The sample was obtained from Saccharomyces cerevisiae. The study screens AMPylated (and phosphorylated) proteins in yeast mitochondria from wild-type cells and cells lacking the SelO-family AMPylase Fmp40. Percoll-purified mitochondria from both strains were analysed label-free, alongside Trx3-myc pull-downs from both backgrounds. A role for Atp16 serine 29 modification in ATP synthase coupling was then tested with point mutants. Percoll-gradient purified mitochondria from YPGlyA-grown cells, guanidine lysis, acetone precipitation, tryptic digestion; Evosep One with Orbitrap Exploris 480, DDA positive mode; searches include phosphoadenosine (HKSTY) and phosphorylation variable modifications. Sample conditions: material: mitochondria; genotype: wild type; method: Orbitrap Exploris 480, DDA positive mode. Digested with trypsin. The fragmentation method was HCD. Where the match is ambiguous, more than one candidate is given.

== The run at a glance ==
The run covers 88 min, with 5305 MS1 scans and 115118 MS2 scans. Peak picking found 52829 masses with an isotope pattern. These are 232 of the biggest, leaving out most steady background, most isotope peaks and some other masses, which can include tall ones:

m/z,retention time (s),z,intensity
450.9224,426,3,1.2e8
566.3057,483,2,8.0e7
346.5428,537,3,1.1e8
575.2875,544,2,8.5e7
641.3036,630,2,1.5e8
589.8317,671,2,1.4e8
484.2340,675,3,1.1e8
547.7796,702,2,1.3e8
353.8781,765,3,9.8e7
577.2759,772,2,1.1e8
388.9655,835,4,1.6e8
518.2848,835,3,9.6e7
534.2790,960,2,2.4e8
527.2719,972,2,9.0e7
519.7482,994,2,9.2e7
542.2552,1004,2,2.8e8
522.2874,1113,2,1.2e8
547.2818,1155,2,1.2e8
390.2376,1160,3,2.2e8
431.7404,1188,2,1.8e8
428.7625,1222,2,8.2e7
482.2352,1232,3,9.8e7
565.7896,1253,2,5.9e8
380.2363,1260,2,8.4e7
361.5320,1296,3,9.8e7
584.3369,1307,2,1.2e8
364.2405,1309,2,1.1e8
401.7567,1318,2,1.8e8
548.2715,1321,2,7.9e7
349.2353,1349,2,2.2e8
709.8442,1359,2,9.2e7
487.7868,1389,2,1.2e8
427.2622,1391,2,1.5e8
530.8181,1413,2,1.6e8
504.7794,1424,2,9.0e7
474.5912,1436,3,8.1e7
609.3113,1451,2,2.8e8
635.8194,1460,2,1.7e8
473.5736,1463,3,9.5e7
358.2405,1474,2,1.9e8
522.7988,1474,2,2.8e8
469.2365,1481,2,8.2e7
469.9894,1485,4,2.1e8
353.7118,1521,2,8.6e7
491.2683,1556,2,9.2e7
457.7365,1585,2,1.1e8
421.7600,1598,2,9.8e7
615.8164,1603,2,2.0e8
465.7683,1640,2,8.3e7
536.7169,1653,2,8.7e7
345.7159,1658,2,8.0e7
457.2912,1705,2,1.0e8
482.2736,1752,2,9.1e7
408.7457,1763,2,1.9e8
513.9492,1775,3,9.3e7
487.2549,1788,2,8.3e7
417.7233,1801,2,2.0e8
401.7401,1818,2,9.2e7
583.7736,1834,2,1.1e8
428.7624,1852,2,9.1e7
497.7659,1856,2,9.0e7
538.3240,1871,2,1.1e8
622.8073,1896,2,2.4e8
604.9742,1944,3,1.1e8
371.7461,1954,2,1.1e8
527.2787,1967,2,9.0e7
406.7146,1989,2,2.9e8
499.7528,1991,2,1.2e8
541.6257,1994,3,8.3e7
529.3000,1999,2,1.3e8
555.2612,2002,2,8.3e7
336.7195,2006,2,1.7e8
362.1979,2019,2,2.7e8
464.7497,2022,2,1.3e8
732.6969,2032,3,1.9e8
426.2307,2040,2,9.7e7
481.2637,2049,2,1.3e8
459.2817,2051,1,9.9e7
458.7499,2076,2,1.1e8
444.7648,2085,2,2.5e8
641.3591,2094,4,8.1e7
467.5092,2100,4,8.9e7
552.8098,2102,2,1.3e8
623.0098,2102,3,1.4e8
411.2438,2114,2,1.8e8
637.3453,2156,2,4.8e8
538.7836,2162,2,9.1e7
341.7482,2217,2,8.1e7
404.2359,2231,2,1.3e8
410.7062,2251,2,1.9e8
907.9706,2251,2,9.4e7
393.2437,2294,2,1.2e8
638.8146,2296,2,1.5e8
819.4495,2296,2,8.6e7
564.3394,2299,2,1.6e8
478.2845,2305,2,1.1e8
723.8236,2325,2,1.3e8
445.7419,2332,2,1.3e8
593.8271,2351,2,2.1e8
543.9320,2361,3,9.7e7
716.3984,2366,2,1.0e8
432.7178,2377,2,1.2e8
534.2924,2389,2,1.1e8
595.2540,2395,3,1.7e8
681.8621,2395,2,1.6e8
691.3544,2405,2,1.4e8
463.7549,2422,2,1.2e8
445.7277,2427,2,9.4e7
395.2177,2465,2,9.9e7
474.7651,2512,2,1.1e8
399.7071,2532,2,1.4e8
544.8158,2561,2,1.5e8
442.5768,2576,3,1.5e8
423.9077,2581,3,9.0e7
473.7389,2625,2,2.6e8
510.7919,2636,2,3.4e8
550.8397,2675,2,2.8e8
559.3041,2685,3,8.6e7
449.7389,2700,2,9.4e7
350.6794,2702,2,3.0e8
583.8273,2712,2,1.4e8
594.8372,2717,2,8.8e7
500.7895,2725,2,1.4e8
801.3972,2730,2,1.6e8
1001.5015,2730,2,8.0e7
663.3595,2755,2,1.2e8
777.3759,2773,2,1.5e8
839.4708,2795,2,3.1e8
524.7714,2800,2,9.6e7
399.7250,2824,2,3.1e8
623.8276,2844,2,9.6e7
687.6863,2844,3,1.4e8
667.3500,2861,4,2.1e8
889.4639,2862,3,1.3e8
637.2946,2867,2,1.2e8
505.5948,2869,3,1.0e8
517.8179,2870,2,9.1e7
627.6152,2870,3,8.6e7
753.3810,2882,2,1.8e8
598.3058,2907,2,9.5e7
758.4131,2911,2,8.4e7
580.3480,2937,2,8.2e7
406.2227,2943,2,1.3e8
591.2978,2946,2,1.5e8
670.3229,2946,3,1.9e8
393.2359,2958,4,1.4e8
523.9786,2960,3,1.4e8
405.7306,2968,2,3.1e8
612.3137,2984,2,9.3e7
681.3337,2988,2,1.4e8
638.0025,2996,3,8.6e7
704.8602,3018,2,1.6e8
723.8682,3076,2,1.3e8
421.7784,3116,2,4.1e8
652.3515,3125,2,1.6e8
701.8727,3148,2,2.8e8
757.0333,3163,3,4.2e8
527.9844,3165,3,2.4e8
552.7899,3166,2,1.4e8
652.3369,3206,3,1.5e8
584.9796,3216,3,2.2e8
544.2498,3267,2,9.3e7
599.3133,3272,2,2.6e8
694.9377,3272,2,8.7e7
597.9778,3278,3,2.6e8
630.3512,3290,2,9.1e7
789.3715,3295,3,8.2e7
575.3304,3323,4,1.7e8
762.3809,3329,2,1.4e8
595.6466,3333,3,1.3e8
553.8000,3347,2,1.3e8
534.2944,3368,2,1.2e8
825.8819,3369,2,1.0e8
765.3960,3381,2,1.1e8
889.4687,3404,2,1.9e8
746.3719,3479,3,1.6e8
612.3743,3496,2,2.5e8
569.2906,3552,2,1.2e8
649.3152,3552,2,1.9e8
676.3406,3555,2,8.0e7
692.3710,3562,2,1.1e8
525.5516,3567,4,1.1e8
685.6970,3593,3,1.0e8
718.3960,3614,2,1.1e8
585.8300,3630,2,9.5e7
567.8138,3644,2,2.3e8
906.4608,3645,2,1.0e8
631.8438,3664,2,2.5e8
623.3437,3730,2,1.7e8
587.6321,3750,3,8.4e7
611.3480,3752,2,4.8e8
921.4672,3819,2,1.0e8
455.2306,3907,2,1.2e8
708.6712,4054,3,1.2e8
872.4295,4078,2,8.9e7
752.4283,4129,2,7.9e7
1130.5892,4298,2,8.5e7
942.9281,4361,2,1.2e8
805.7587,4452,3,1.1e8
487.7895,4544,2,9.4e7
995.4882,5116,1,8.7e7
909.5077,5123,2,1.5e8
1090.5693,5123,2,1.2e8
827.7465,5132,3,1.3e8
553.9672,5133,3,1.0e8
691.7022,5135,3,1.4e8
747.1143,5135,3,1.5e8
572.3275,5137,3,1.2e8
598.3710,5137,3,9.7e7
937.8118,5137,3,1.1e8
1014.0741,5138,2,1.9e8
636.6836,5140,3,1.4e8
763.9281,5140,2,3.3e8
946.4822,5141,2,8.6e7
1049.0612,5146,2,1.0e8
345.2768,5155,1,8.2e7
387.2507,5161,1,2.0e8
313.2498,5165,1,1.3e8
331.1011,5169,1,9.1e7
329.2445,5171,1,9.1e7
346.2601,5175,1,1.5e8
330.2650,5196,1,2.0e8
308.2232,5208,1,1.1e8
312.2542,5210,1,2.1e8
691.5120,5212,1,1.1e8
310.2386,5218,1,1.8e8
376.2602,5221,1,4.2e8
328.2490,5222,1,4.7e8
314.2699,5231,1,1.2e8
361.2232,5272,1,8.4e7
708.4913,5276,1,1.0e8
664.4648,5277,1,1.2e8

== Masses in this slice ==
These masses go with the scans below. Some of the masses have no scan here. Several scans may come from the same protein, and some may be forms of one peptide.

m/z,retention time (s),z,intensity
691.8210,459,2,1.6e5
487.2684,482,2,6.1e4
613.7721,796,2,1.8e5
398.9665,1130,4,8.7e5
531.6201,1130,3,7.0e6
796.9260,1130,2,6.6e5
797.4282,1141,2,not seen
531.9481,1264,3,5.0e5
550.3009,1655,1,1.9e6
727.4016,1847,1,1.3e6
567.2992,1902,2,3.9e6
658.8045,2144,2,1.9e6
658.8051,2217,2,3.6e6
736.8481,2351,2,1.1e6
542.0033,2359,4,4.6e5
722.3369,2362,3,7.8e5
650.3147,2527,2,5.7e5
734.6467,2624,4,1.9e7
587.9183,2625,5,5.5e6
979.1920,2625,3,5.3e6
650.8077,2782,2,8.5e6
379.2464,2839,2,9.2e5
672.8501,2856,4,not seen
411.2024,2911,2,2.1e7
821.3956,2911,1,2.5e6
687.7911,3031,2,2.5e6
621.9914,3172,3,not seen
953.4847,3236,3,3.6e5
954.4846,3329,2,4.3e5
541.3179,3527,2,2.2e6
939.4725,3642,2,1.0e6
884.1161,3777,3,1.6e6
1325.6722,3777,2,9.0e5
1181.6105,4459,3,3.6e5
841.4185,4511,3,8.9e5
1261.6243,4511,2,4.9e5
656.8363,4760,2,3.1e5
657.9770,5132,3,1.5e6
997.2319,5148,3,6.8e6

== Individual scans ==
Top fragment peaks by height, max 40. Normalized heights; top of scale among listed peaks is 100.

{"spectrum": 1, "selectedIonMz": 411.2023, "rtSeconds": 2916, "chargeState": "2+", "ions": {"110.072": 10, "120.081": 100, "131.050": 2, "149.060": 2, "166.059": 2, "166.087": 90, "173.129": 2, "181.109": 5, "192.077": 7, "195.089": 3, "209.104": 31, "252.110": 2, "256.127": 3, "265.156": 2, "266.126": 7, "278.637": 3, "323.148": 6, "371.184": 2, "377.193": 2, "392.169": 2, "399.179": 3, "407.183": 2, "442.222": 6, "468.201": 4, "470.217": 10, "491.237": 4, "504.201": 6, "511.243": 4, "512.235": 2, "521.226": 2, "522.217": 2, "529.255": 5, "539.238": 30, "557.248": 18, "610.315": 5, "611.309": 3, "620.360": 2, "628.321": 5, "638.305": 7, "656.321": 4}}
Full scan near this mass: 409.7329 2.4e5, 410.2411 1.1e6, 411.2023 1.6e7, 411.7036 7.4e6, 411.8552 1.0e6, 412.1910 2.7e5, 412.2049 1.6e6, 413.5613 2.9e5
Assignments: 110.072 (immonium H), 120.081 (immonium F), 166.087 (y1), 181.109 (a2), 195.089 (internal-HG), 209.104 (b2), 252.110 (internal-HGG), 265.156 (y2), 266.126 (b3), 323.148 (b4), 399.179 (internal-HGGF), 442.222 (a5), 470.217 (b5), 529.255 (a6), 539.238 (b6-H2O), 557.248 (b6), 628.321 (a7), 638.305 (b7-H2O), 656.321 (b7)
ID: AHGGFSVF
Match probability: 99%
Source protein: ATP synthase subunit beta, mitochondrial (ATP2, P00830)

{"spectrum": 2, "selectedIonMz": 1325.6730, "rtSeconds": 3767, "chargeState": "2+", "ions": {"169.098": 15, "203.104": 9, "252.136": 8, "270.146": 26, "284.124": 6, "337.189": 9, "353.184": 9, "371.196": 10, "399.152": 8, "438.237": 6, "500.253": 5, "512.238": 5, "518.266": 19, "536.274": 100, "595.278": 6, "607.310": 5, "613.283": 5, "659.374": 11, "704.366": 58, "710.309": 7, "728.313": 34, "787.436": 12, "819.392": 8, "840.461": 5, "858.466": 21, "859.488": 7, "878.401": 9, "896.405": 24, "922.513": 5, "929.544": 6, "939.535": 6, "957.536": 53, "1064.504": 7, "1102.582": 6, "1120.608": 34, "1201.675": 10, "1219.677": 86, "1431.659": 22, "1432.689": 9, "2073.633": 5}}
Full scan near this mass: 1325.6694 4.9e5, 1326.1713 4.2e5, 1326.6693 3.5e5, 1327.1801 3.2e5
Assignments: 169.098 (b2-NH3), 203.104 (internal-TT), 252.136 (internal-PAT-H2O), 270.146 (internal-PAT), 284.124 (internal-PAD), 337.189 (internal-PAPA), 371.196 (internal-PATT), 399.152 (internal-PADD), 438.237 (internal-PAPAT), 512.238 (internal-PADDL), 518.266 (y5-H2O), 536.274 (y5), 607.310 (y6), 613.283 (internal-PADDLT), 659.374 (b7), 704.366 (y7), 787.436 (b8), 819.392 (y8), 840.461 (b9-H2O), 858.466 (b9), 929.544 (a10), 939.535 (b10-H2O), 957.536 (b10), 1102.582 (b11-H2O), 1120.608 (b11), 1201.675 (b12-H2O), 1219.677 (b12), 1431.659 (y14)
ID: KGSVTSVQAVYVPADDLTDPAPATTF
Match probability: 90%
Source protein: ATP synthase subunit beta, mitochondrial (ATP2, P00830)

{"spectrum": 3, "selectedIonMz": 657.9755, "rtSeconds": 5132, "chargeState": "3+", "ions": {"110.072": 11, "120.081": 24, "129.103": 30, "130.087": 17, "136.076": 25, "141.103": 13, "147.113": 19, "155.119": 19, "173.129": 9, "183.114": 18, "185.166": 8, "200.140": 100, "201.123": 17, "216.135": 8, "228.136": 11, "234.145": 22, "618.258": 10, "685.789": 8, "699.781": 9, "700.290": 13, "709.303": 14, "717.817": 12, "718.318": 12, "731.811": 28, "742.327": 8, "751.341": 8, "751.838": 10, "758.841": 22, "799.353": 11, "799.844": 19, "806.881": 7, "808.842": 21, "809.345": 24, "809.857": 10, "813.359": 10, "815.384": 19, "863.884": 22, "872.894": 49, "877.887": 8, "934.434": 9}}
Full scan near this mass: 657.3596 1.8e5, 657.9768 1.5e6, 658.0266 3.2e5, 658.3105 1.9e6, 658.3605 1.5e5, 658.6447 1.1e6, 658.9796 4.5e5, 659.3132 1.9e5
Assignments: no ion series assigned
ID: no peptide assigned

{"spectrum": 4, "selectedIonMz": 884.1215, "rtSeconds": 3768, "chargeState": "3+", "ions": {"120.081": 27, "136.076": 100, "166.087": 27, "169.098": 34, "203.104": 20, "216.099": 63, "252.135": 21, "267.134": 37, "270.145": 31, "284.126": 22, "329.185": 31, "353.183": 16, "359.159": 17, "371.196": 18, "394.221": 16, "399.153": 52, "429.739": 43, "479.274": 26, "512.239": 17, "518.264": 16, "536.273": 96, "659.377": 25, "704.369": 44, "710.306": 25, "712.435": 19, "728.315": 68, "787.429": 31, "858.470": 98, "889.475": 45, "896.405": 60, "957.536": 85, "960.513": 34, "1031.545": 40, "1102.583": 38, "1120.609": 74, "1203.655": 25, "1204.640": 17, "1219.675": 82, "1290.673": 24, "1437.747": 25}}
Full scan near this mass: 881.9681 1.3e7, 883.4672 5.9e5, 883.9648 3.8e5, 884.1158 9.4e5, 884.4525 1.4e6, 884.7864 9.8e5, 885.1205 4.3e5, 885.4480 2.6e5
Same neutral mass as scan 2, at another charge and at about the same time. Shared peaks include that scan's b7, b8, b9, b10, b11, b12, y5 and y7.
Assignments: 120.081 (immonium F), 136.076 (immonium Y), 166.087 (y1), 169.098 (b2-NH3), 203.104 (internal-TT), 252.135 (internal-PAT-H2O), 267.134 (y2), 270.145 (internal-PAT), 284.126 (internal-PAD), 371.196 (internal-PATT), 394.221 (b8^2), 399.153 (internal-PADD), 429.739 (b9^2), 479.274 (b10^2), 512.239 (internal-PADDL), 518.264 (y5-H2O), 536.273 (y5), 659.377 (b7), 704.369 (y7), 787.429 (b8), 858.470 (b9), 957.536 (b10), 1102.583 (b11-H2O), 1120.609 (b11), 1219.675 (b12)
ID: KGSVTSVQAVYVPADDLTDPAPATTF
Match probability: 90%
Source protein: ATP synthase subunit beta, mitochondrial (ATP2, P00830)

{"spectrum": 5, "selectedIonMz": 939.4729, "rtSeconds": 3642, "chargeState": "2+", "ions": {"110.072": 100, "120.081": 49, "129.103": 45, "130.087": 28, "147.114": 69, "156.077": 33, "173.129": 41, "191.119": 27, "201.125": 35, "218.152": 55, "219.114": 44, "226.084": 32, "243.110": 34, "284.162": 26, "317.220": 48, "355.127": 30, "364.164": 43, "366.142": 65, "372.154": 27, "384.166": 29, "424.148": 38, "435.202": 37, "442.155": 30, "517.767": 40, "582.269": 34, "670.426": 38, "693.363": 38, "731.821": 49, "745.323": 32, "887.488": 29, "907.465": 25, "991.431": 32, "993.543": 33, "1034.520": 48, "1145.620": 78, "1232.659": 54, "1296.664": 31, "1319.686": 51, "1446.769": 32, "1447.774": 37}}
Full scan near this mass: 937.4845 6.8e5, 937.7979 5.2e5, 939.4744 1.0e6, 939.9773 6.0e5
Assignments: 110.072 (immonium H), 120.081 (immonium F), 129.103 (y1-H2O), 130.087 (y1-NH3), 147.114 (y1), 191.119 (internal-AF-CO), 201.125 (y2-NH3), 218.152 (y2), 219.114 (internal-AF), 317.220 (y3), 364.164 (b3), 435.202 (b4), 582.269 (b5), 731.821 (b13^2), 887.488 (y9), 907.465 (prec-CH4SO^2), 991.431 (b8), 1232.659 (y12-CH4SO), 1296.664 (y12)
ID: PEHAFYM[+15.9949]VGGIEDVVAK
Match probability: 90%
Source protein: ATP synthase subunit beta, mitochondrial (ATP2, P00830)

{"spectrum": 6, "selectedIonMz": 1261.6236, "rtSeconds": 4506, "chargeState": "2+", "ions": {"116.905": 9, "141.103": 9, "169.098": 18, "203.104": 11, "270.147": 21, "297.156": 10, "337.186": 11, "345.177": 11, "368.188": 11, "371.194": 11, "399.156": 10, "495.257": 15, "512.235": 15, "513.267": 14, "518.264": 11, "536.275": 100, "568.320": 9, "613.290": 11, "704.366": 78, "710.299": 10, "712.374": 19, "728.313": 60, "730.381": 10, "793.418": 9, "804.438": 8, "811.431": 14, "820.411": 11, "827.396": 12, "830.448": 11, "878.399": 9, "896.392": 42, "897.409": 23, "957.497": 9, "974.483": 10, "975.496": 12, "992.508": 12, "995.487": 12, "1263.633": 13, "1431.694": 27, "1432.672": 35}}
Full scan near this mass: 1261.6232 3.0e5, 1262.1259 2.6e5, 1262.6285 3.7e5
Against scan 2, this peptide measures about 128.10 Da lighter. The peaks in common include that scan's y5 and y7. Moved by the same mass: scan 2's b9 to 730.381 (b8 here), b11 to 992.508 (b10 here).
Assignments: 270.147 (internal-PAT), 337.186 (internal-PAPA), 345.177 (b4), 368.188 (y3), 371.194 (internal-PATT), 399.156 (internal-PADD), 512.235 (internal-PADDL), 513.267 (b6-H2O), 518.264 (y5-H2O), 536.275 (y5), 613.290 (internal-PADDLT), 704.366 (y7), 712.374 (b8-H2O), 730.381 (b8), 811.431 (b9-H2O), 974.483 (b10-H2O), 975.496 (b10-NH3), 992.508 (b10), 1431.694 (y14)
ID: GSVTSVQAVYVPADDLTDPAPATTF
Match probability: 90%
Source protein: ATP synthase subunit beta, mitochondrial (ATP2, P00830)

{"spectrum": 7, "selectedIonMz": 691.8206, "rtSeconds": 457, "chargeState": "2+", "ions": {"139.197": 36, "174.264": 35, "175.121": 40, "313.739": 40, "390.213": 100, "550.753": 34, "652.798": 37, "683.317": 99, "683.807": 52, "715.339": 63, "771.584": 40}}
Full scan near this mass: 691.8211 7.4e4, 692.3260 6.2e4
Assignments: 175.121 (y1), 390.213 (y3), 683.317 (prec-NH3^2), 715.339 (b6)
ID: RENVTDYDSQR
Match probability: 90%
Source protein: COX3 mRNA-specific translational activator PET494 (PET494, P07390)

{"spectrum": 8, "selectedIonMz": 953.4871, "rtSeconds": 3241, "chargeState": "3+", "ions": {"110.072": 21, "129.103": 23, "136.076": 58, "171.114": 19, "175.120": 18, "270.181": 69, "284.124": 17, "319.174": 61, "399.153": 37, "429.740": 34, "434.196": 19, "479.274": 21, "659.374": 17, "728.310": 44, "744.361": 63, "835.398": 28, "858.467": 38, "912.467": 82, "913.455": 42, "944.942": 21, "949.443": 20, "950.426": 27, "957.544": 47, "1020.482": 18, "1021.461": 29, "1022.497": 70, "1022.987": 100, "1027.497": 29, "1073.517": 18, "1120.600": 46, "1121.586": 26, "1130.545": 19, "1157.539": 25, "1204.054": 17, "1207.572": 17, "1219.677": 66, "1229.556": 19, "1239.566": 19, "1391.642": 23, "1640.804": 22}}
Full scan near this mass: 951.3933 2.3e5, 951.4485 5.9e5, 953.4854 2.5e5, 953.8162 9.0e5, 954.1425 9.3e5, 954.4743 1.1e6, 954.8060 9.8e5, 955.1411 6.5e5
Compared with scan 4, the neutral mass is about 208.10 Da heavier. Shared peaks include scan 4's b7, b9, b9^2, b10, b10^2, b11 and b12. Shifted by that mass: that scan's y5 to 744.361 (y7 here), y7 to 912.467 (y9 here).
Assignments: 110.072 (immonium H), 136.076 (immonium Y), 171.114 (internal-AV), 284.124 (internal-PAD), 399.153 (internal-PADD), 429.740 (b9^2), 479.274 (b10^2), 659.374 (b7), 744.361 (y7), 858.467 (b9), 912.467 (y9), 957.544 (b10), 1022.497 (b20^2), 1027.497 (y10), 1120.600 (b11), 1219.677 (b12)
ID: KGSVTSVQAVYVPADDLTDPAPATTFAH
Match probability: 90%
Source protein: ATP synthase subunit beta, mitochondrial (ATP2, P00830)

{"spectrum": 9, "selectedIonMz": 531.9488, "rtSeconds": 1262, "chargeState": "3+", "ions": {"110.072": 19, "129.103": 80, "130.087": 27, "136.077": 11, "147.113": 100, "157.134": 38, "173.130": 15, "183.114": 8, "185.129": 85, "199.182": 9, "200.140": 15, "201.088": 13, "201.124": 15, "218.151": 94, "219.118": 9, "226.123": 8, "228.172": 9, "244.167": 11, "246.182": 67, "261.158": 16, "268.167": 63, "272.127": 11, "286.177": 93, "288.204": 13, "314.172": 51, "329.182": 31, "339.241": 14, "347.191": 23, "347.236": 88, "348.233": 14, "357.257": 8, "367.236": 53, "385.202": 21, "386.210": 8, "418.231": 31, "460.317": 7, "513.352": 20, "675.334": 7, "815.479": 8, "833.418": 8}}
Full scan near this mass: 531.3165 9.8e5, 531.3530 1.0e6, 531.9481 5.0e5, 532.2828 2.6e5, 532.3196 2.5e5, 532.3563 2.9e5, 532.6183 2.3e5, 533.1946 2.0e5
Assignments: 110.072 (immonium H), 129.103 (y1-H2O), 130.087 (y1-NH3), 147.113 (y1), 261.158 (y2), 675.334 (y6)
ID: NSHIKPELDALN[+0.9840]NK
Match probability: 35%
Lower-ranked matches: NSHIKPELDALNN[+0.9840]K (confidence 10%); N[+0.9840]SHIKPELDALNNK (confidence 5%)
Positional isomers that this scan does not fully resolve.
Source protein: Mitochondrial inner membrane protein OXA1 (OXA1, P39952), if the peptide is right

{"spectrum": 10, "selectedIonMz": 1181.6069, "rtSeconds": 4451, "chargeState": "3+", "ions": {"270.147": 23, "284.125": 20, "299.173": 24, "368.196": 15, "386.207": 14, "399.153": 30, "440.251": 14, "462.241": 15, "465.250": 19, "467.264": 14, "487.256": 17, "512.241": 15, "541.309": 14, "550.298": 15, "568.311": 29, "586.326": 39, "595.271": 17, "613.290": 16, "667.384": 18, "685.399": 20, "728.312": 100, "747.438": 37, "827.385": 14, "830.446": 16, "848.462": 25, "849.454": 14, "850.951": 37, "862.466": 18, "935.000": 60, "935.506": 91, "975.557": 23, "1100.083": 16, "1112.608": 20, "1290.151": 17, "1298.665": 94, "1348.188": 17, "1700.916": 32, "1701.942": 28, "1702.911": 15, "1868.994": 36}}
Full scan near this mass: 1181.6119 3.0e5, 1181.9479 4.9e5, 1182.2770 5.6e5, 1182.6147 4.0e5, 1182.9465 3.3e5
Assignments: 270.147 (b3-H2O), 284.125 (internal-PAD), 299.173 (internal-VQA), 386.207 (internal-SVQA), 399.153 (internal-PADD), 512.241 (internal-PADDL), 568.311 (b6-H2O), 586.326 (b6), 667.384 (b7-H2O), 685.399 (b7), 747.438 (y7), 830.446 (b8-H2O), 848.462 (b8), 850.951 (y16^2), 862.466 (y8), 935.000 (y18^2), 935.506 (y18^2 13C), 975.557 (y9), 1112.608 (y10), 1290.151 (y25-NH3^2), 1298.665 (y25^2), 1348.188 (y26^2), 1700.916 (y16), 1868.994 (y18)
ID: VTSVQAVYVPADDLTDPAPATTFAHLDATTVLSR
Match probability: 90%
Source protein: ATP synthase subunit beta, mitochondrial (ATP2, P00830)

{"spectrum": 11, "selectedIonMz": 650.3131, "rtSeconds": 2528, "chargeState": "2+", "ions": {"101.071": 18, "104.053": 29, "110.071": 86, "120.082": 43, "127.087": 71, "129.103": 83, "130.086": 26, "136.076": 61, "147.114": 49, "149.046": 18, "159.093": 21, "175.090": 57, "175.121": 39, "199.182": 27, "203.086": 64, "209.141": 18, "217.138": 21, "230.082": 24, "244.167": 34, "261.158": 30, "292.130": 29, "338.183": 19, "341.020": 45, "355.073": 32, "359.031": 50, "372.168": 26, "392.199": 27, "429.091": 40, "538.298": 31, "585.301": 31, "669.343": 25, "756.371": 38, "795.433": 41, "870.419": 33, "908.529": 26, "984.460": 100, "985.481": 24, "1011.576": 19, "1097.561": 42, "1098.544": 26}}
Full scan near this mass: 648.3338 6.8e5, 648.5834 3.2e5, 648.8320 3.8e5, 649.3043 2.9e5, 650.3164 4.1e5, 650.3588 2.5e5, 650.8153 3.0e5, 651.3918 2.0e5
Assignments: 104.053 (immonium M), 136.076 (immonium Y), 175.090 (a2), 175.121 (y1), 203.086 (b2), 338.183 (y2), 538.298 (y4), 669.343 (y5), 756.371 (y6), 870.419 (y7), 984.460 (y8), 1097.561 (y9)
ID: AMLNNSMSLYR
Match probability: 99%
Source protein: Succinate dehydrogenase [ubiquinone] iron-sulfur subunit, mitochondrial (SDH2, P21801)

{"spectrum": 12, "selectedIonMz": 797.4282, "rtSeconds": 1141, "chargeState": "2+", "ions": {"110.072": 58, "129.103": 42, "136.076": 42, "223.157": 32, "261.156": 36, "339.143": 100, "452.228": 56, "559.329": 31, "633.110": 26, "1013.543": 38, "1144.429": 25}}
Assignments: 110.072 (immonium H), 129.103 (y1-H2O), 261.156 (y2), 339.143 (b3), 452.228 (b4), 559.329 (y5), 1013.543 (y9)
ID: NSHIKPELDALNNK via the M+1 peak
Match probability: 90%
Source protein: Mitochondrial inner membrane protein OXA1 (OXA1, P39952)

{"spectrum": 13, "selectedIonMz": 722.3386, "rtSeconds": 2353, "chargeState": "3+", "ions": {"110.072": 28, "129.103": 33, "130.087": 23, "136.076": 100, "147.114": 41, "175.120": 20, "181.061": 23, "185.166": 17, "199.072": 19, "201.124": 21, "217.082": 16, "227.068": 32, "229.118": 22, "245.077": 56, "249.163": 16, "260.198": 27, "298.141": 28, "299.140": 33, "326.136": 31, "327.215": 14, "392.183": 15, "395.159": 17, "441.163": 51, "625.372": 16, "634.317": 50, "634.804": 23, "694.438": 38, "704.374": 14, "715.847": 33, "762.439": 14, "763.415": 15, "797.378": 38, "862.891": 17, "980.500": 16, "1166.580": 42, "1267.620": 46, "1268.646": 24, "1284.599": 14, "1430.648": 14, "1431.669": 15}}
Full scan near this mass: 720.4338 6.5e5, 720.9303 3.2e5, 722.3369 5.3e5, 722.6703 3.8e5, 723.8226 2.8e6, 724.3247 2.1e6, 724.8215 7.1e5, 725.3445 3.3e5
Assignments: 110.072 (immonium H), 129.103 (y1-H2O), 130.087 (y1-NH3), 136.076 (immonium Y), 147.114 (y1), 201.124 (internal-DL-CO), 217.082 (a2), 227.068 (b2-H2O), 229.118 (internal-DL), 245.077 (b2), 260.198 (y2), 326.136 (b3-H2O), 392.183 (internal-DLY), 441.163 (b4-H2O), 625.372 (y5), 634.317 (y11^2), 715.847 (y12^2), 762.439 (y6), 797.378 (y13^2), 980.500 (y8), 1166.580 (y10), 1267.620 (y11), 1430.648 (y12)
ID: EDVDLYYTGEMSHHEVLK
Match probability: 99%
Source protein: NGG1-interacting factor 3 (NIF3, P53081)

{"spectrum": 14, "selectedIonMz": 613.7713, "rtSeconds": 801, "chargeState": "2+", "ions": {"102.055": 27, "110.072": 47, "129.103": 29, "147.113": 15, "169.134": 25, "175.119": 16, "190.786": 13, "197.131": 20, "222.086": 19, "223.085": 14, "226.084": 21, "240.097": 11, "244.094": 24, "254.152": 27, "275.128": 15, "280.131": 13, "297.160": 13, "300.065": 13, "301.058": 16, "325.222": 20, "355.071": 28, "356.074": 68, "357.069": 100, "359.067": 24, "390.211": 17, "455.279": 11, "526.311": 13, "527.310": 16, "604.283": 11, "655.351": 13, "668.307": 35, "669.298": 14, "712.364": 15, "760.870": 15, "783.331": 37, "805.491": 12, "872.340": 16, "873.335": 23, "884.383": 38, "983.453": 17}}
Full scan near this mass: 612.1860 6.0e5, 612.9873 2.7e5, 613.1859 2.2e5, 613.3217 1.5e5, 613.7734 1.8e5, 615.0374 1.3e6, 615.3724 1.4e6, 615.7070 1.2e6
Assignments: 102.055 (a1), 175.119 (y1), 226.084 (b2-H2O), 244.094 (b2), 390.211 (y3), 668.307 (y5), 783.331 (y6), 884.383 (y7), 983.453 (y8)
ID: ENVTDYDSQR
Match probability: 99%
Source protein: COX3 mRNA-specific translational activator PET494 (PET494, P07390)

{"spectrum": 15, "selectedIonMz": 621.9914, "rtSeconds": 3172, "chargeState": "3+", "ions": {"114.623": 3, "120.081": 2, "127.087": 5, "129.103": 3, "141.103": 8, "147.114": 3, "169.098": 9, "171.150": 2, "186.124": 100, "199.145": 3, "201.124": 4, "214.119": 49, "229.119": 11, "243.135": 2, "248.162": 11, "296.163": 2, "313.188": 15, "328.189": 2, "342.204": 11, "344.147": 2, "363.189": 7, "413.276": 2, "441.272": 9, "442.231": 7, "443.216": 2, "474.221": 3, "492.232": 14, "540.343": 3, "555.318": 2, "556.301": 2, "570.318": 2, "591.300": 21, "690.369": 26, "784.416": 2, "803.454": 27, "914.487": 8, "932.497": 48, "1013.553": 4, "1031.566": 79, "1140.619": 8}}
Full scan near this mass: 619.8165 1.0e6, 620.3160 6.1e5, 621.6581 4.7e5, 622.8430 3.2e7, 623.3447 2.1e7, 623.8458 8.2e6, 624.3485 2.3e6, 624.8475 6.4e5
Assignments: no ion series assigned
ID: unknown
A peptide near this m/z would explain some peaks: NVVEIVVEDTK (2+), giving 147.114 (y1), 214.119 (b2), 248.162 (y2), 313.188 (b3), 363.189 (y3), 442.231 (b4), 492.232 (y4), 591.300 (y5), 690.369 (y6), 803.454 (y7), 932.497 (y8), 1031.566 (y9)

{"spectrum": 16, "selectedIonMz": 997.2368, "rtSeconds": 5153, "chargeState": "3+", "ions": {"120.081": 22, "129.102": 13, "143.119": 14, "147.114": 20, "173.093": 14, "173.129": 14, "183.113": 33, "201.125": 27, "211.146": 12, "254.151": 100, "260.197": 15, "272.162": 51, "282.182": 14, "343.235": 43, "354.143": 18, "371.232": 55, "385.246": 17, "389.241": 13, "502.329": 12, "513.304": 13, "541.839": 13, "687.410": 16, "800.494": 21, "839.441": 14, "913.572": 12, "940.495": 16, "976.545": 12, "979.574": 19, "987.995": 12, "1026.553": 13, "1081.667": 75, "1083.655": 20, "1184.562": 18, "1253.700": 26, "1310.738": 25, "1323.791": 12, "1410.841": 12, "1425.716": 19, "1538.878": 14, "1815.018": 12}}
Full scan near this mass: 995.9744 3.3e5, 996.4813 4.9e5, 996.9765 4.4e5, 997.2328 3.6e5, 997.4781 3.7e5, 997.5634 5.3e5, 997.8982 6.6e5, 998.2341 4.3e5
Assignments: 120.081 (immonium F), 129.102 (y1-H2O), 147.114 (y1), 173.093 (internal-TA), 173.129 (a2), 183.113 (b2-H2O), 201.125 (b2), 211.146 (internal-LP), 254.151 (b3-H2O), 260.197 (y2), 272.162 (b3), 282.182 (internal-LPA), 343.235 (a4), 371.232 (b4), 385.246 (internal-TAVI), 389.241 (y3), 502.329 (y4), 687.410 (y6), 800.494 (y7), 913.572 (y8), 976.545 (y17^2), 1081.667 (y10), 1253.700 (y23^2), 1323.791 (y12), 1410.841 (y13), 1538.878 (y14), 1815.018 (y16)
ID: VTAVIGAIVDVHFEQSELPAILNALEIK
Match probability: 90%
Source protein: ATP synthase subunit beta, mitochondrial (ATP2, P00830)

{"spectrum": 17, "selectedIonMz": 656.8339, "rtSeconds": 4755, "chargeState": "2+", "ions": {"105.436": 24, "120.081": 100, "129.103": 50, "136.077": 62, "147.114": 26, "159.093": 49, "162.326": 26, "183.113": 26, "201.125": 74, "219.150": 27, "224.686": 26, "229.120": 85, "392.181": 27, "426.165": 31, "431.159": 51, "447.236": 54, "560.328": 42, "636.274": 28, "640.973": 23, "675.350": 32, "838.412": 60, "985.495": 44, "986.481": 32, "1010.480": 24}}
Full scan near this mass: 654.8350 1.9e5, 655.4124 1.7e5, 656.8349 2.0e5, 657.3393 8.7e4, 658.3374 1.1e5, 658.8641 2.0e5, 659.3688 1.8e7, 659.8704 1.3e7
Assignments: 120.081 (immonium F), 129.103 (y1-H2O), 136.077 (immonium Y), 147.114 (y1), 159.093 (immonium W), 201.125 (a2), 229.120 (b2), 392.181 (internal-YDL), 447.236 (y3), 560.328 (y4), 675.350 (y5), 838.412 (y6), 985.495 (y7)
ID: IDVFYDLWNK
Match probability: 99%
Source protein: COX3 mRNA-specific translational activator PET494 (PET494, P07390)

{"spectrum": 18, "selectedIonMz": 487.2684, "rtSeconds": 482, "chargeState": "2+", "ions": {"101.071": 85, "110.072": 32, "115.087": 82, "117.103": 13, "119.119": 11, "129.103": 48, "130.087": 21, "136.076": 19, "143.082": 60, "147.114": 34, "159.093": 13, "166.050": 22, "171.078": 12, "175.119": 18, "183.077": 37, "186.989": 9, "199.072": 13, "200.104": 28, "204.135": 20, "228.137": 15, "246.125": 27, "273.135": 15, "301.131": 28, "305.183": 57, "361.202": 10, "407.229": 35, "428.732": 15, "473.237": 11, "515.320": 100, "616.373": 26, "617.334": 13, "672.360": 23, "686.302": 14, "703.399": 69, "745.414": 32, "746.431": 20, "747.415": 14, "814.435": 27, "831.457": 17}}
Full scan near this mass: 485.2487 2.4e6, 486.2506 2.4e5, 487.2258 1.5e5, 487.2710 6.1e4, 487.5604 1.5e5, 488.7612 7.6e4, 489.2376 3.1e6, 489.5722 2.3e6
Assignments: 101.071 (immonium Q), 115.087 (a2), 129.103 (y1-H2O), 130.087 (y1-NH3), 143.082 (b2), 147.114 (y1), 200.104 (internal-AQ), 204.135 (y2), 305.183 (y3), 407.229 (y8-H2O^2), 515.320 (y5), 616.373 (y6), 703.399 (y7), 814.435 (y8-NH3), 831.457 (y8)
ID: AAQSTPITGK
Match probability: 90%
Source protein: ATP synthase subunit beta, mitochondrial (ATP2, P00830)

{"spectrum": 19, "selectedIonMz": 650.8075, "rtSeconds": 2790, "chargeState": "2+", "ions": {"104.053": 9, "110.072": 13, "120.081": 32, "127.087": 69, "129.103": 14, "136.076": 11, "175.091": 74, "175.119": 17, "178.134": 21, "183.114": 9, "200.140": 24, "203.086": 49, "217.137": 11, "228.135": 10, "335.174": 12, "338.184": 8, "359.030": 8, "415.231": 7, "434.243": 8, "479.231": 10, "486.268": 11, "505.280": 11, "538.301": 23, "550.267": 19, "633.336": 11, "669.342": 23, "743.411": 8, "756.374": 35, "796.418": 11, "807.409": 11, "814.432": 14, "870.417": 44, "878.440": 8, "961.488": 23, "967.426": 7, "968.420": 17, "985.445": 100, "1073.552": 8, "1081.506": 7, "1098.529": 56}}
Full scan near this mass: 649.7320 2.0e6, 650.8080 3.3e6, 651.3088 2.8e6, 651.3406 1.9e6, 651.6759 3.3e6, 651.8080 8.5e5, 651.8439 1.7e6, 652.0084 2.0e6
Compared with scan 11, the neutral mass is about 0.99 Da heavier. Recurring here: that scan's b2, y1, y2, y4, y5, y6 and y7. Moved by the same mass: that scan's y8 to 985.445, y9 to 1098.529.
Assignments: 104.053 (immonium M), 136.076 (immonium Y), 175.091 (a2), 175.119 (y1), 203.086 (b2), 335.174 (y5^2), 338.184 (y2), 434.243 (y3-NH3), 538.301 (y4), 669.342 (y5), 756.374 (y6), 870.417 (y7), 967.426 (y8-H2O), 968.420 (y8-NH3), 985.445 (y8), 1081.506 (y9-NH3), 1098.529 (y9)
ID: AMLN[+0.9840]NSMSLYR
Match probability: 98%
Source protein: Succinate dehydrogenase [ubiquinone] iron-sulfur subunit, mitochondrial (SDH2, P21801)

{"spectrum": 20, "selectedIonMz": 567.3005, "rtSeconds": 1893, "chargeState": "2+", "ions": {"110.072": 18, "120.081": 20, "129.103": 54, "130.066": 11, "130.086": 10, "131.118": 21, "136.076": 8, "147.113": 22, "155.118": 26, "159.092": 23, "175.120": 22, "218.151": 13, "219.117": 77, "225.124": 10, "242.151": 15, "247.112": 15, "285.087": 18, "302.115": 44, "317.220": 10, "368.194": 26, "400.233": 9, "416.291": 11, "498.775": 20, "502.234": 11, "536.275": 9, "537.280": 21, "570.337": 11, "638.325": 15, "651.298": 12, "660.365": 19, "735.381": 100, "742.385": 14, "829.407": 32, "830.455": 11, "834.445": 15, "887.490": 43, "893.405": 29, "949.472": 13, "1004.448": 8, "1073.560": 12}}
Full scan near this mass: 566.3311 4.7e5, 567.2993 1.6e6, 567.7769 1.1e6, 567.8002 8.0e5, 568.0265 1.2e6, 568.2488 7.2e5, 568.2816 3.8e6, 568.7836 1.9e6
Compared with scan 5, this peptide measures about 744.34 Da lighter. The peaks in common include that scan's y1, y2, y3 and y9.
Assignments: 129.103 (y1-H2O), 130.086 (y1-NH3), 147.113 (y1), 218.151 (y2), 219.117 (a2), 247.112 (b2), 317.220 (y3), 416.291 (y4), 660.365 (y6), 830.455 (y8), 887.490 (y9)
ID: M[+15.9949]VGGIEDVVAK
Match probability: 99%
Source protein: ATP synthase subunit beta, mitochondrial (ATP2, P00830)

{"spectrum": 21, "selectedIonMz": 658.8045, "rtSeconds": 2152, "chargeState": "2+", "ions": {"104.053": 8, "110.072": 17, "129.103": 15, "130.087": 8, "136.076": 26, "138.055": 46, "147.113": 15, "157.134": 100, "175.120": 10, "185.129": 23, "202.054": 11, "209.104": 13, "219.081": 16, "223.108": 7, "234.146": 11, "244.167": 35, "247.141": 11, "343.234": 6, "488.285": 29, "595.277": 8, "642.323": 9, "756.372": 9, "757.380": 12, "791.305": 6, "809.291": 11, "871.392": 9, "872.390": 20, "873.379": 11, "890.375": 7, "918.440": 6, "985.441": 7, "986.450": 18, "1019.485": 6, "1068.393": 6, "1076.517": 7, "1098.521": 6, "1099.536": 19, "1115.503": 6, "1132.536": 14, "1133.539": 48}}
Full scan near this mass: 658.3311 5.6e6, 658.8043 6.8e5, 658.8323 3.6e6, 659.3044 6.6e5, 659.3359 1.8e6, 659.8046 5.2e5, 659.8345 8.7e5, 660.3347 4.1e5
Relative to scan 19, the neutral mass is about 15.99 Da heavier. Recurring here: scan 19's y1, y6, y8 and y9. Shifted by that mass: that scan's b2 to 219.081.
Assignments: 104.053 (immonium M), 136.076 (immonium Y), 175.120 (y1), 219.081 (b2), 756.372 (y6), 871.392 (y7), 985.441 (y8), 1098.521 (y9)
ID: AM[+15.9949]LNN[+0.9840]SMSLYR
Match probability: 80%
Lower-ranked matches: AM[+15.9949]LN[+0.9840]NSMSLYR (confidence 5%)
Positional isomers that this scan does not fully resolve.
Source protein: Succinate dehydrogenase [ubiquinone] iron-sulfur subunit, mitochondrial (SDH2, P21801)

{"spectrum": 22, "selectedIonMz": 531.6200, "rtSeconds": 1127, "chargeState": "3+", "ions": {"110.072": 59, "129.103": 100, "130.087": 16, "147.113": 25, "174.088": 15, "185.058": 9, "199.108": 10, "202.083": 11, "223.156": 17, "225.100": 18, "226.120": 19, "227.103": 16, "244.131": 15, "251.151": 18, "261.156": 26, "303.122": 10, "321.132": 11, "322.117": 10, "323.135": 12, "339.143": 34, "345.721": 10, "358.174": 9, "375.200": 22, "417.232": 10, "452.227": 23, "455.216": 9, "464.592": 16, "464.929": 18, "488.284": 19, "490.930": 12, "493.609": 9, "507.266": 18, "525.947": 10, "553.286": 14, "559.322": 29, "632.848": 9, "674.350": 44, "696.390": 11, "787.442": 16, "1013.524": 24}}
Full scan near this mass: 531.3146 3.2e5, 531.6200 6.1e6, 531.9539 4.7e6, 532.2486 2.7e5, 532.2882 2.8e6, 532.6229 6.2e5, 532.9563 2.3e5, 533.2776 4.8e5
Assignments: 110.072 (immonium H), 129.103 (y1-H2O), 130.087 (y1-NH3), 147.113 (y1), 174.088 (a2), 185.058 (b2-NH3), 199.108 (internal-PE-CO), 202.083 (b2), 223.156 (internal-HI-CO), 225.100 (internal-SH), 227.103 (internal-PE), 244.131 (y2-NH3), 251.151 (internal-HI), 261.156 (y2), 321.132 (b3-H2O), 322.117 (b3-NH3), 339.143 (b3), 358.174 (y3-NH3), 375.200 (y3), 452.227 (b4), 455.216 (internal-PELD), 464.592 (y12^3), 464.929 (y12^3 13C), 488.284 (y4), 493.609 (y13^3), 507.266 (y9^2), 525.947 (prec-NH3^3), 553.286 (b10^2), 559.322 (y5), 674.350 (y6), 696.390 (y12^2), 1013.524 (y9)
ID: NSHIKPELDALNNK
Match probability: 99%
Source protein: Mitochondrial inner membrane protein OXA1 (OXA1, P39952)

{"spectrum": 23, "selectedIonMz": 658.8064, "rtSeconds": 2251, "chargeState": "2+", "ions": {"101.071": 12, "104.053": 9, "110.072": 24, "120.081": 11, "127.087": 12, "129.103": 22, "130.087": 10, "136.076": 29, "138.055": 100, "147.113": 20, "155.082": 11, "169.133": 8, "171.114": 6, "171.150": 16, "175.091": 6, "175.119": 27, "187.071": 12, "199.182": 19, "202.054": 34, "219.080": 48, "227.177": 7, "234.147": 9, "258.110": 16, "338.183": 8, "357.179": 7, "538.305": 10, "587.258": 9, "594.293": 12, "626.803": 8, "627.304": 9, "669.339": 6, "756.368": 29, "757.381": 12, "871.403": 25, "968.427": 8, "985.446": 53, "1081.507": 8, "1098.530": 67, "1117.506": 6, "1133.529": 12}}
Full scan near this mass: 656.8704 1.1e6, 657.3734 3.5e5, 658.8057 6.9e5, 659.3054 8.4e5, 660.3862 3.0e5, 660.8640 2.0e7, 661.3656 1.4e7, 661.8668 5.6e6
Compared with scan 19, this peptide measures about 16.00 Da heavier. Shared peaks include that scan's y1, y2, y4, y5, y6, y8 and y9. Shifted by that mass: that scan's b2 to 219.080.
Assignments: 104.053 (immonium M), 136.076 (immonium Y), 155.082 (b2-CH4SO), 175.119 (y1), 219.080 (b2), 338.183 (y2), 538.305 (y4), 626.803 (prec-CH4SO^2), 627.304 (prec-CH4SO^2 13C), 669.339 (y5), 756.368 (y6), 871.403 (y7), 968.427 (y8-NH3), 985.446 (y8), 1081.507 (y9-NH3), 1098.530 (y9)
ID: AM[+15.9949]LNN[+0.9840]SMSLYR
Match probability: 98%
Source protein: Succinate dehydrogenase [ubiquinone] iron-sulfur subunit, mitochondrial (SDH2, P21801)

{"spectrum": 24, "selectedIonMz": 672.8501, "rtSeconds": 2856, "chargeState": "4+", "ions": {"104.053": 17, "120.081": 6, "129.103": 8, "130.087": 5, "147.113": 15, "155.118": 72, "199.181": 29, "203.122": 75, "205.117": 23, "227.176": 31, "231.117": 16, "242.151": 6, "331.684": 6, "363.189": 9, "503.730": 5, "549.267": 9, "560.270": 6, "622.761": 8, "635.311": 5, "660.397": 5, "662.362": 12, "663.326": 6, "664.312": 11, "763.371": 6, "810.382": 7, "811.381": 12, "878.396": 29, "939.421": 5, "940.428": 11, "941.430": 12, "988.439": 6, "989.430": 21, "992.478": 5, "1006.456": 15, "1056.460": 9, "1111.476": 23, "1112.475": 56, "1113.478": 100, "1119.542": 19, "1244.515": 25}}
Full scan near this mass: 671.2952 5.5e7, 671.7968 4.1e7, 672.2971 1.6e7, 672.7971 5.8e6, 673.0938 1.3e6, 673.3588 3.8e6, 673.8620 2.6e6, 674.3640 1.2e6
Assignments: 120.081 (immonium F), 129.103 (y1-H2O), 130.087 (y1-NH3), 147.113 (y1), 331.684 (b6^2), 660.397 (y6), 662.362 (b6), 810.382 (b23^3)
ID: KPIHADPPSFAEQSTSAEILETGIK, carrying a sodium ion in place of a proton (+21.982 Da) at an undetermined site
Match probability: 40%
Source protein: ATP synthase subunit beta, mitochondrial (ATP2, P00830), if the peptide is right

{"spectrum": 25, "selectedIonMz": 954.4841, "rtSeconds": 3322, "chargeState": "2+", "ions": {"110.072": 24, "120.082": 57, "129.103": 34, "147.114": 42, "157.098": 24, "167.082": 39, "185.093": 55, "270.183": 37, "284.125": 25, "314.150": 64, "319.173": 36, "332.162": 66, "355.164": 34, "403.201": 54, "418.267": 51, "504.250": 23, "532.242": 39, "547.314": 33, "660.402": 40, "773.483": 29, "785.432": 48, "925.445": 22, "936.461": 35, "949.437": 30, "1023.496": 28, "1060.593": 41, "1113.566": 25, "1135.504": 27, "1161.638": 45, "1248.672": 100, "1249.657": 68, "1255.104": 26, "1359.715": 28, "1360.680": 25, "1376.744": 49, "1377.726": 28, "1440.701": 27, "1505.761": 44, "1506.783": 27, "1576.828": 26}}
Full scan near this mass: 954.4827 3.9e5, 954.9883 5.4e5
Assignments: 120.082 (immonium F), 129.103 (y1-H2O), 147.114 (y1), 157.098 (a2), 167.082 (b2-H2O), 185.093 (b2), 314.150 (b3-H2O), 332.162 (b3), 403.201 (b4), 418.267 (y4), 504.250 (a5), 532.242 (b5), 547.314 (y5), 660.402 (y6), 773.483 (y7), 1060.593 (y10), 1135.504 (b11), 1161.638 (y11), 1248.672 (y12), 1359.715 (y13-NH3), 1376.744 (y13), 1505.761 (y14), 1576.828 (y15)
ID: PSFAEQSTSAEILETGIK
Match probability: 99%
Source protein: ATP synthase subunit beta, mitochondrial (ATP2, P00830)

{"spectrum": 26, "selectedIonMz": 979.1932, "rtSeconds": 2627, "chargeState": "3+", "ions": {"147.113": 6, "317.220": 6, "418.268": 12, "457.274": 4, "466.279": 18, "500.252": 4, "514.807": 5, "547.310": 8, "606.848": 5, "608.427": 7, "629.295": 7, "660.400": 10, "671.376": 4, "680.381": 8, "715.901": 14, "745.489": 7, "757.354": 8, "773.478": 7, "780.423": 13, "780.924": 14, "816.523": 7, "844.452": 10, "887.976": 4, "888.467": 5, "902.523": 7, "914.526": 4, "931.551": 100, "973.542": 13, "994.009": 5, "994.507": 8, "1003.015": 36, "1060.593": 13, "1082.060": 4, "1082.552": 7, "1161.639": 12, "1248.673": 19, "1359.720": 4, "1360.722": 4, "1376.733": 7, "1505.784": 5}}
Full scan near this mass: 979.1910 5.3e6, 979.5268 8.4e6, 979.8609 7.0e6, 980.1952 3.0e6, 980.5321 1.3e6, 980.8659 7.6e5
Relative to scan 25, the neutral mass is about 1027.60 Da heavier. Shared peaks include that scan's y5, y6, y7, y10, y11, y12, y13 and y14.
Assignments: 147.113 (y1), 317.220 (y3), 418.268 (y4), 457.274 (b8-H2O^2), 466.279 (b8^2), 500.252 (internal-PPSFA), 514.807 (b9^2), 547.310 (y5), 606.848 (b11^2), 608.427 (b5), 629.295 (internal-PPSFAE), 660.400 (y6), 671.376 (b12-H2O^2), 680.381 (b12^2), 715.901 (b13^2), 745.489 (b6), 773.478 (y7), 780.423 (b14^2), 780.924 (b14^2 13C), 816.523 (b7), 844.452 (b15^2), 887.976 (b16^2), 902.523 (y8), 914.526 (b8-NH3), 931.551 (b8), 994.009 (y19-H2O^2), 994.507 (y19-NH3^2), 1003.015 (y19^2), 1060.593 (y10), 1161.639 (y11), 1248.673 (y12), 1376.733 (y13), 1505.784 (y14)
ID: LRKPIHADPPSFAEQSTSAEILETGIK
Match probability: 99%
Source protein: ATP synthase subunit beta, mitochondrial (ATP2, P00830)

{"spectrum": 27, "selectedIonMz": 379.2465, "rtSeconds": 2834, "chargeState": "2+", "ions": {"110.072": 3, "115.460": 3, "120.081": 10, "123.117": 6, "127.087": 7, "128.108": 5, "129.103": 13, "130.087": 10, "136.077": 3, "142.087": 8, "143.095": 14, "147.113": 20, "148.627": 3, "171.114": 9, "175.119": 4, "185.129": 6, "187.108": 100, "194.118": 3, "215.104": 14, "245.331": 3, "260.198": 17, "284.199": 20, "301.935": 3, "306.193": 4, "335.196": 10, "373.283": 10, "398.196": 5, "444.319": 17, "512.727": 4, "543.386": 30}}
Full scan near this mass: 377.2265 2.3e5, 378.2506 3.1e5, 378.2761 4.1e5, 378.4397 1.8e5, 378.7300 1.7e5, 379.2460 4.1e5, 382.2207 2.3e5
Assignments: 129.103 (y1-H2O), 130.087 (y1-NH3), 147.113 (y1), 171.114 (internal-VA), 185.129 (internal-AL), 187.108 (a2), 215.104 (b2), 260.198 (y2), 284.199 (internal-VAL), 373.283 (y3), 444.319 (y4), 543.386 (y5)
ID: DVVALLK
Match probability: 98%
Source protein: COX3 mRNA-specific translational activator PET494 (PET494, P07390)

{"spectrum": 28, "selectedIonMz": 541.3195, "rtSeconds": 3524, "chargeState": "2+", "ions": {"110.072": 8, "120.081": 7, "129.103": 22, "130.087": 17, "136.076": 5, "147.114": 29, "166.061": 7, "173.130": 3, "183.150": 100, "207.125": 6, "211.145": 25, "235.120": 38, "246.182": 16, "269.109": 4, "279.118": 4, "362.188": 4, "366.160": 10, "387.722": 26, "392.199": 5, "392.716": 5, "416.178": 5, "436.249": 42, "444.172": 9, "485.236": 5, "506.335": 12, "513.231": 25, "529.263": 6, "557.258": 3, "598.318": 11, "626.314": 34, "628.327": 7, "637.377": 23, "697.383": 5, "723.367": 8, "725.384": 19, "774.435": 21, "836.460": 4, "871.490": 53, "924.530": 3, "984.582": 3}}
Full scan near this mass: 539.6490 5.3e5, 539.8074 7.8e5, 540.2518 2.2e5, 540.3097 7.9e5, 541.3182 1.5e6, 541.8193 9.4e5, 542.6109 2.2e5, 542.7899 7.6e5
Assignments: 110.072 (immonium H), 120.081 (immonium F), 129.103 (y1-H2O), 130.087 (y1-NH3), 147.114 (y1), 183.150 (a2), 207.125 (internal-PH-CO), 211.145 (b2), 235.120 (internal-PH), 246.182 (y2), 269.109 (internal-HM), 279.118 (internal-MF), 362.188 (b6^2), 366.160 (internal-PHM), 387.722 (y6^2), 392.199 (internal-MFI), 416.178 (internal-HMF), 436.249 (y7^2), 506.335 (y4), 513.231 (internal-PHMF), 529.263 (internal-HMFI), 626.314 (internal-PHMFI), 637.377 (y5), 723.367 (b6), 725.384 (internal-PHMFIV), 774.435 (y6), 836.460 (b7), 871.490 (y7), 984.582 (y8)
ID: PLPHMFIVK
Match probability: 99%
Source protein: Succinate dehydrogenase [ubiquinone] iron-sulfur subunit, mitochondrial (SDH2, P21801)

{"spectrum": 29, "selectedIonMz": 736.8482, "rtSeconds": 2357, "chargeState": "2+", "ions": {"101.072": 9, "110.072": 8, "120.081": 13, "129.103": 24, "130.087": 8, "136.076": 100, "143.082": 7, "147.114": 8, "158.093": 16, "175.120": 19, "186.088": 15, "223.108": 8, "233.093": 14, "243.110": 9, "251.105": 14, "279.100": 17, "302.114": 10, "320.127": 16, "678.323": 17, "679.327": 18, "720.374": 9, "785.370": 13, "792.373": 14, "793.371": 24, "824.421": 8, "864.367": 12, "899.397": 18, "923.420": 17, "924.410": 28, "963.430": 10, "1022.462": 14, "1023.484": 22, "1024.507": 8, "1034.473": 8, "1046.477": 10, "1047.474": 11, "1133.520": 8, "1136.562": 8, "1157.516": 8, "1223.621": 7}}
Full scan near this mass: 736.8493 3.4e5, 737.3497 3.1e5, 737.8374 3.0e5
Assignments: 136.076 (immonium Y), 158.093 (y1-NH3), 175.120 (y1), 223.108 (a2), 233.093 (b2-H2O), 251.105 (b2), 320.127 (b3-H2O), 678.323 (y5), 792.373 (y6), 923.420 (y7), 1022.462 (y8)
ID: YSSIVMNPYNER
Match probability: 99%
Source protein: COX3 mRNA-specific translational activator PET494 (PET494, P07390)

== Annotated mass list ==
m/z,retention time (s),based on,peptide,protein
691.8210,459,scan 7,RENVTDYDSQR,PET494
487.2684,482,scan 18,AAQSTPITGK,ATP2
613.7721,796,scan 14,ENVTDYDSQR,PET494
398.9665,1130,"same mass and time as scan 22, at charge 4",NSHIKPELDALNNK,OXA1
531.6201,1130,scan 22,NSHIKPELDALNNK,OXA1
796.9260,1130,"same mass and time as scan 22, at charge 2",NSHIKPELDALNNK,OXA1
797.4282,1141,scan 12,NSHIKPELDALNNK via the M+1 peak,OXA1
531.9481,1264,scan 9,NSHIKPELDALN[+0.9840]NK (only a guess),"OXA1, if the peptide is right"
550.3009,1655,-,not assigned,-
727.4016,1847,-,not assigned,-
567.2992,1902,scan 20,M[+15.9949]VGGIEDVVAK,ATP2
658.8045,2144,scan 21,AM[+15.9949]LNN[+0.9840]SMSLYR (site uncertain),SDH2
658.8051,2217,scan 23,AM[+15.9949]LNN[+0.9840]SMSLYR,SDH2
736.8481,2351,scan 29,YSSIVMNPYNER,PET494
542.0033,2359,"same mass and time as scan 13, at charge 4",EDVDLYYTGEMSHHEVLK,NIF3
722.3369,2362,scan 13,EDVDLYYTGEMSHHEVLK,NIF3
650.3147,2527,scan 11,AMLNNSMSLYR,SDH2
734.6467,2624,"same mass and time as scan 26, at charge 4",LRKPIHADPPSFAEQSTSAEILETGIK,ATP2
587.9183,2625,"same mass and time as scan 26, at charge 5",LRKPIHADPPSFAEQSTSAEILETGIK,ATP2
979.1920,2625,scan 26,LRKPIHADPPSFAEQSTSAEILETGIK,ATP2
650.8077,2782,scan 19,AMLN[+0.9840]NSMSLYR,SDH2
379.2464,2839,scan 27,DVVALLK,PET494
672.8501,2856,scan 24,"KPIHADPPSFAEQSTSAEILETGIK, carrying a sodium ion in place of a proton (+21.982 Da) at an undetermined site (only a guess)","ATP2, if the peptide is right"
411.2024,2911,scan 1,AHGGFSVF,ATP2
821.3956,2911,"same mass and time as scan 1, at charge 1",AHGGFSVF,ATP2
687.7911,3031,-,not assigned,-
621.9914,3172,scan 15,not assigned,-
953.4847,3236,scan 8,KGSVTSVQAVYVPADDLTDPAPATTFAH,ATP2
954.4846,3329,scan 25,PSFAEQSTSAEILETGIK,ATP2
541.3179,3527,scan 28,PLPHMFIVK,SDH2
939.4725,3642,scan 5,PEHAFYM[+15.9949]VGGIEDVVAK,ATP2
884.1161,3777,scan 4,KGSVTSVQAVYVPADDLTDPAPATTF,ATP2
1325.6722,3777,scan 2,KGSVTSVQAVYVPADDLTDPAPATTF,ATP2
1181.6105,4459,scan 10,VTSVQAVYVPADDLTDPAPATTFAHLDATTVLSR,ATP2
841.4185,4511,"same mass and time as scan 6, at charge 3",GSVTSVQAVYVPADDLTDPAPATTF,ATP2
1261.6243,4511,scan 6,GSVTSVQAVYVPADDLTDPAPATTF,ATP2
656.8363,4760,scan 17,IDVFYDLWNK,PET494
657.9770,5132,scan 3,not assigned,-
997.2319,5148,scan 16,VTAVIGAIVDVHFEQSELPAILNALEIK,ATP2

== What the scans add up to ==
- Scans 1, 2, 4, 5, 6, 8, 10, 16, 18, 20, 25 and 26: 11 peptides of ATP synthase subunit beta, mitochondrial (ATP2, P00830). These scans cover residues 36-73, 146-172, 210-217, 334-370 and 486-502 of its 511 residues. Scan 24 may belong here too.
- Scans 7, 14, 17, 27 and 29: 5 peptides of COX3 mRNA-specific translational activator PET494 (PET494, P07390). These scans cover residues 180-190, 243-252, 355-366 and 473-479 of its 489 residues.
- Scans 11, 19, 21, 23 and 28: 2 peptides of Succinate dehydrogenase [ubiquinone] iron-sulfur subunit, mitochondrial (SDH2, P21801). These scans cover residues 123-131 and 225-235 of its 266 residues.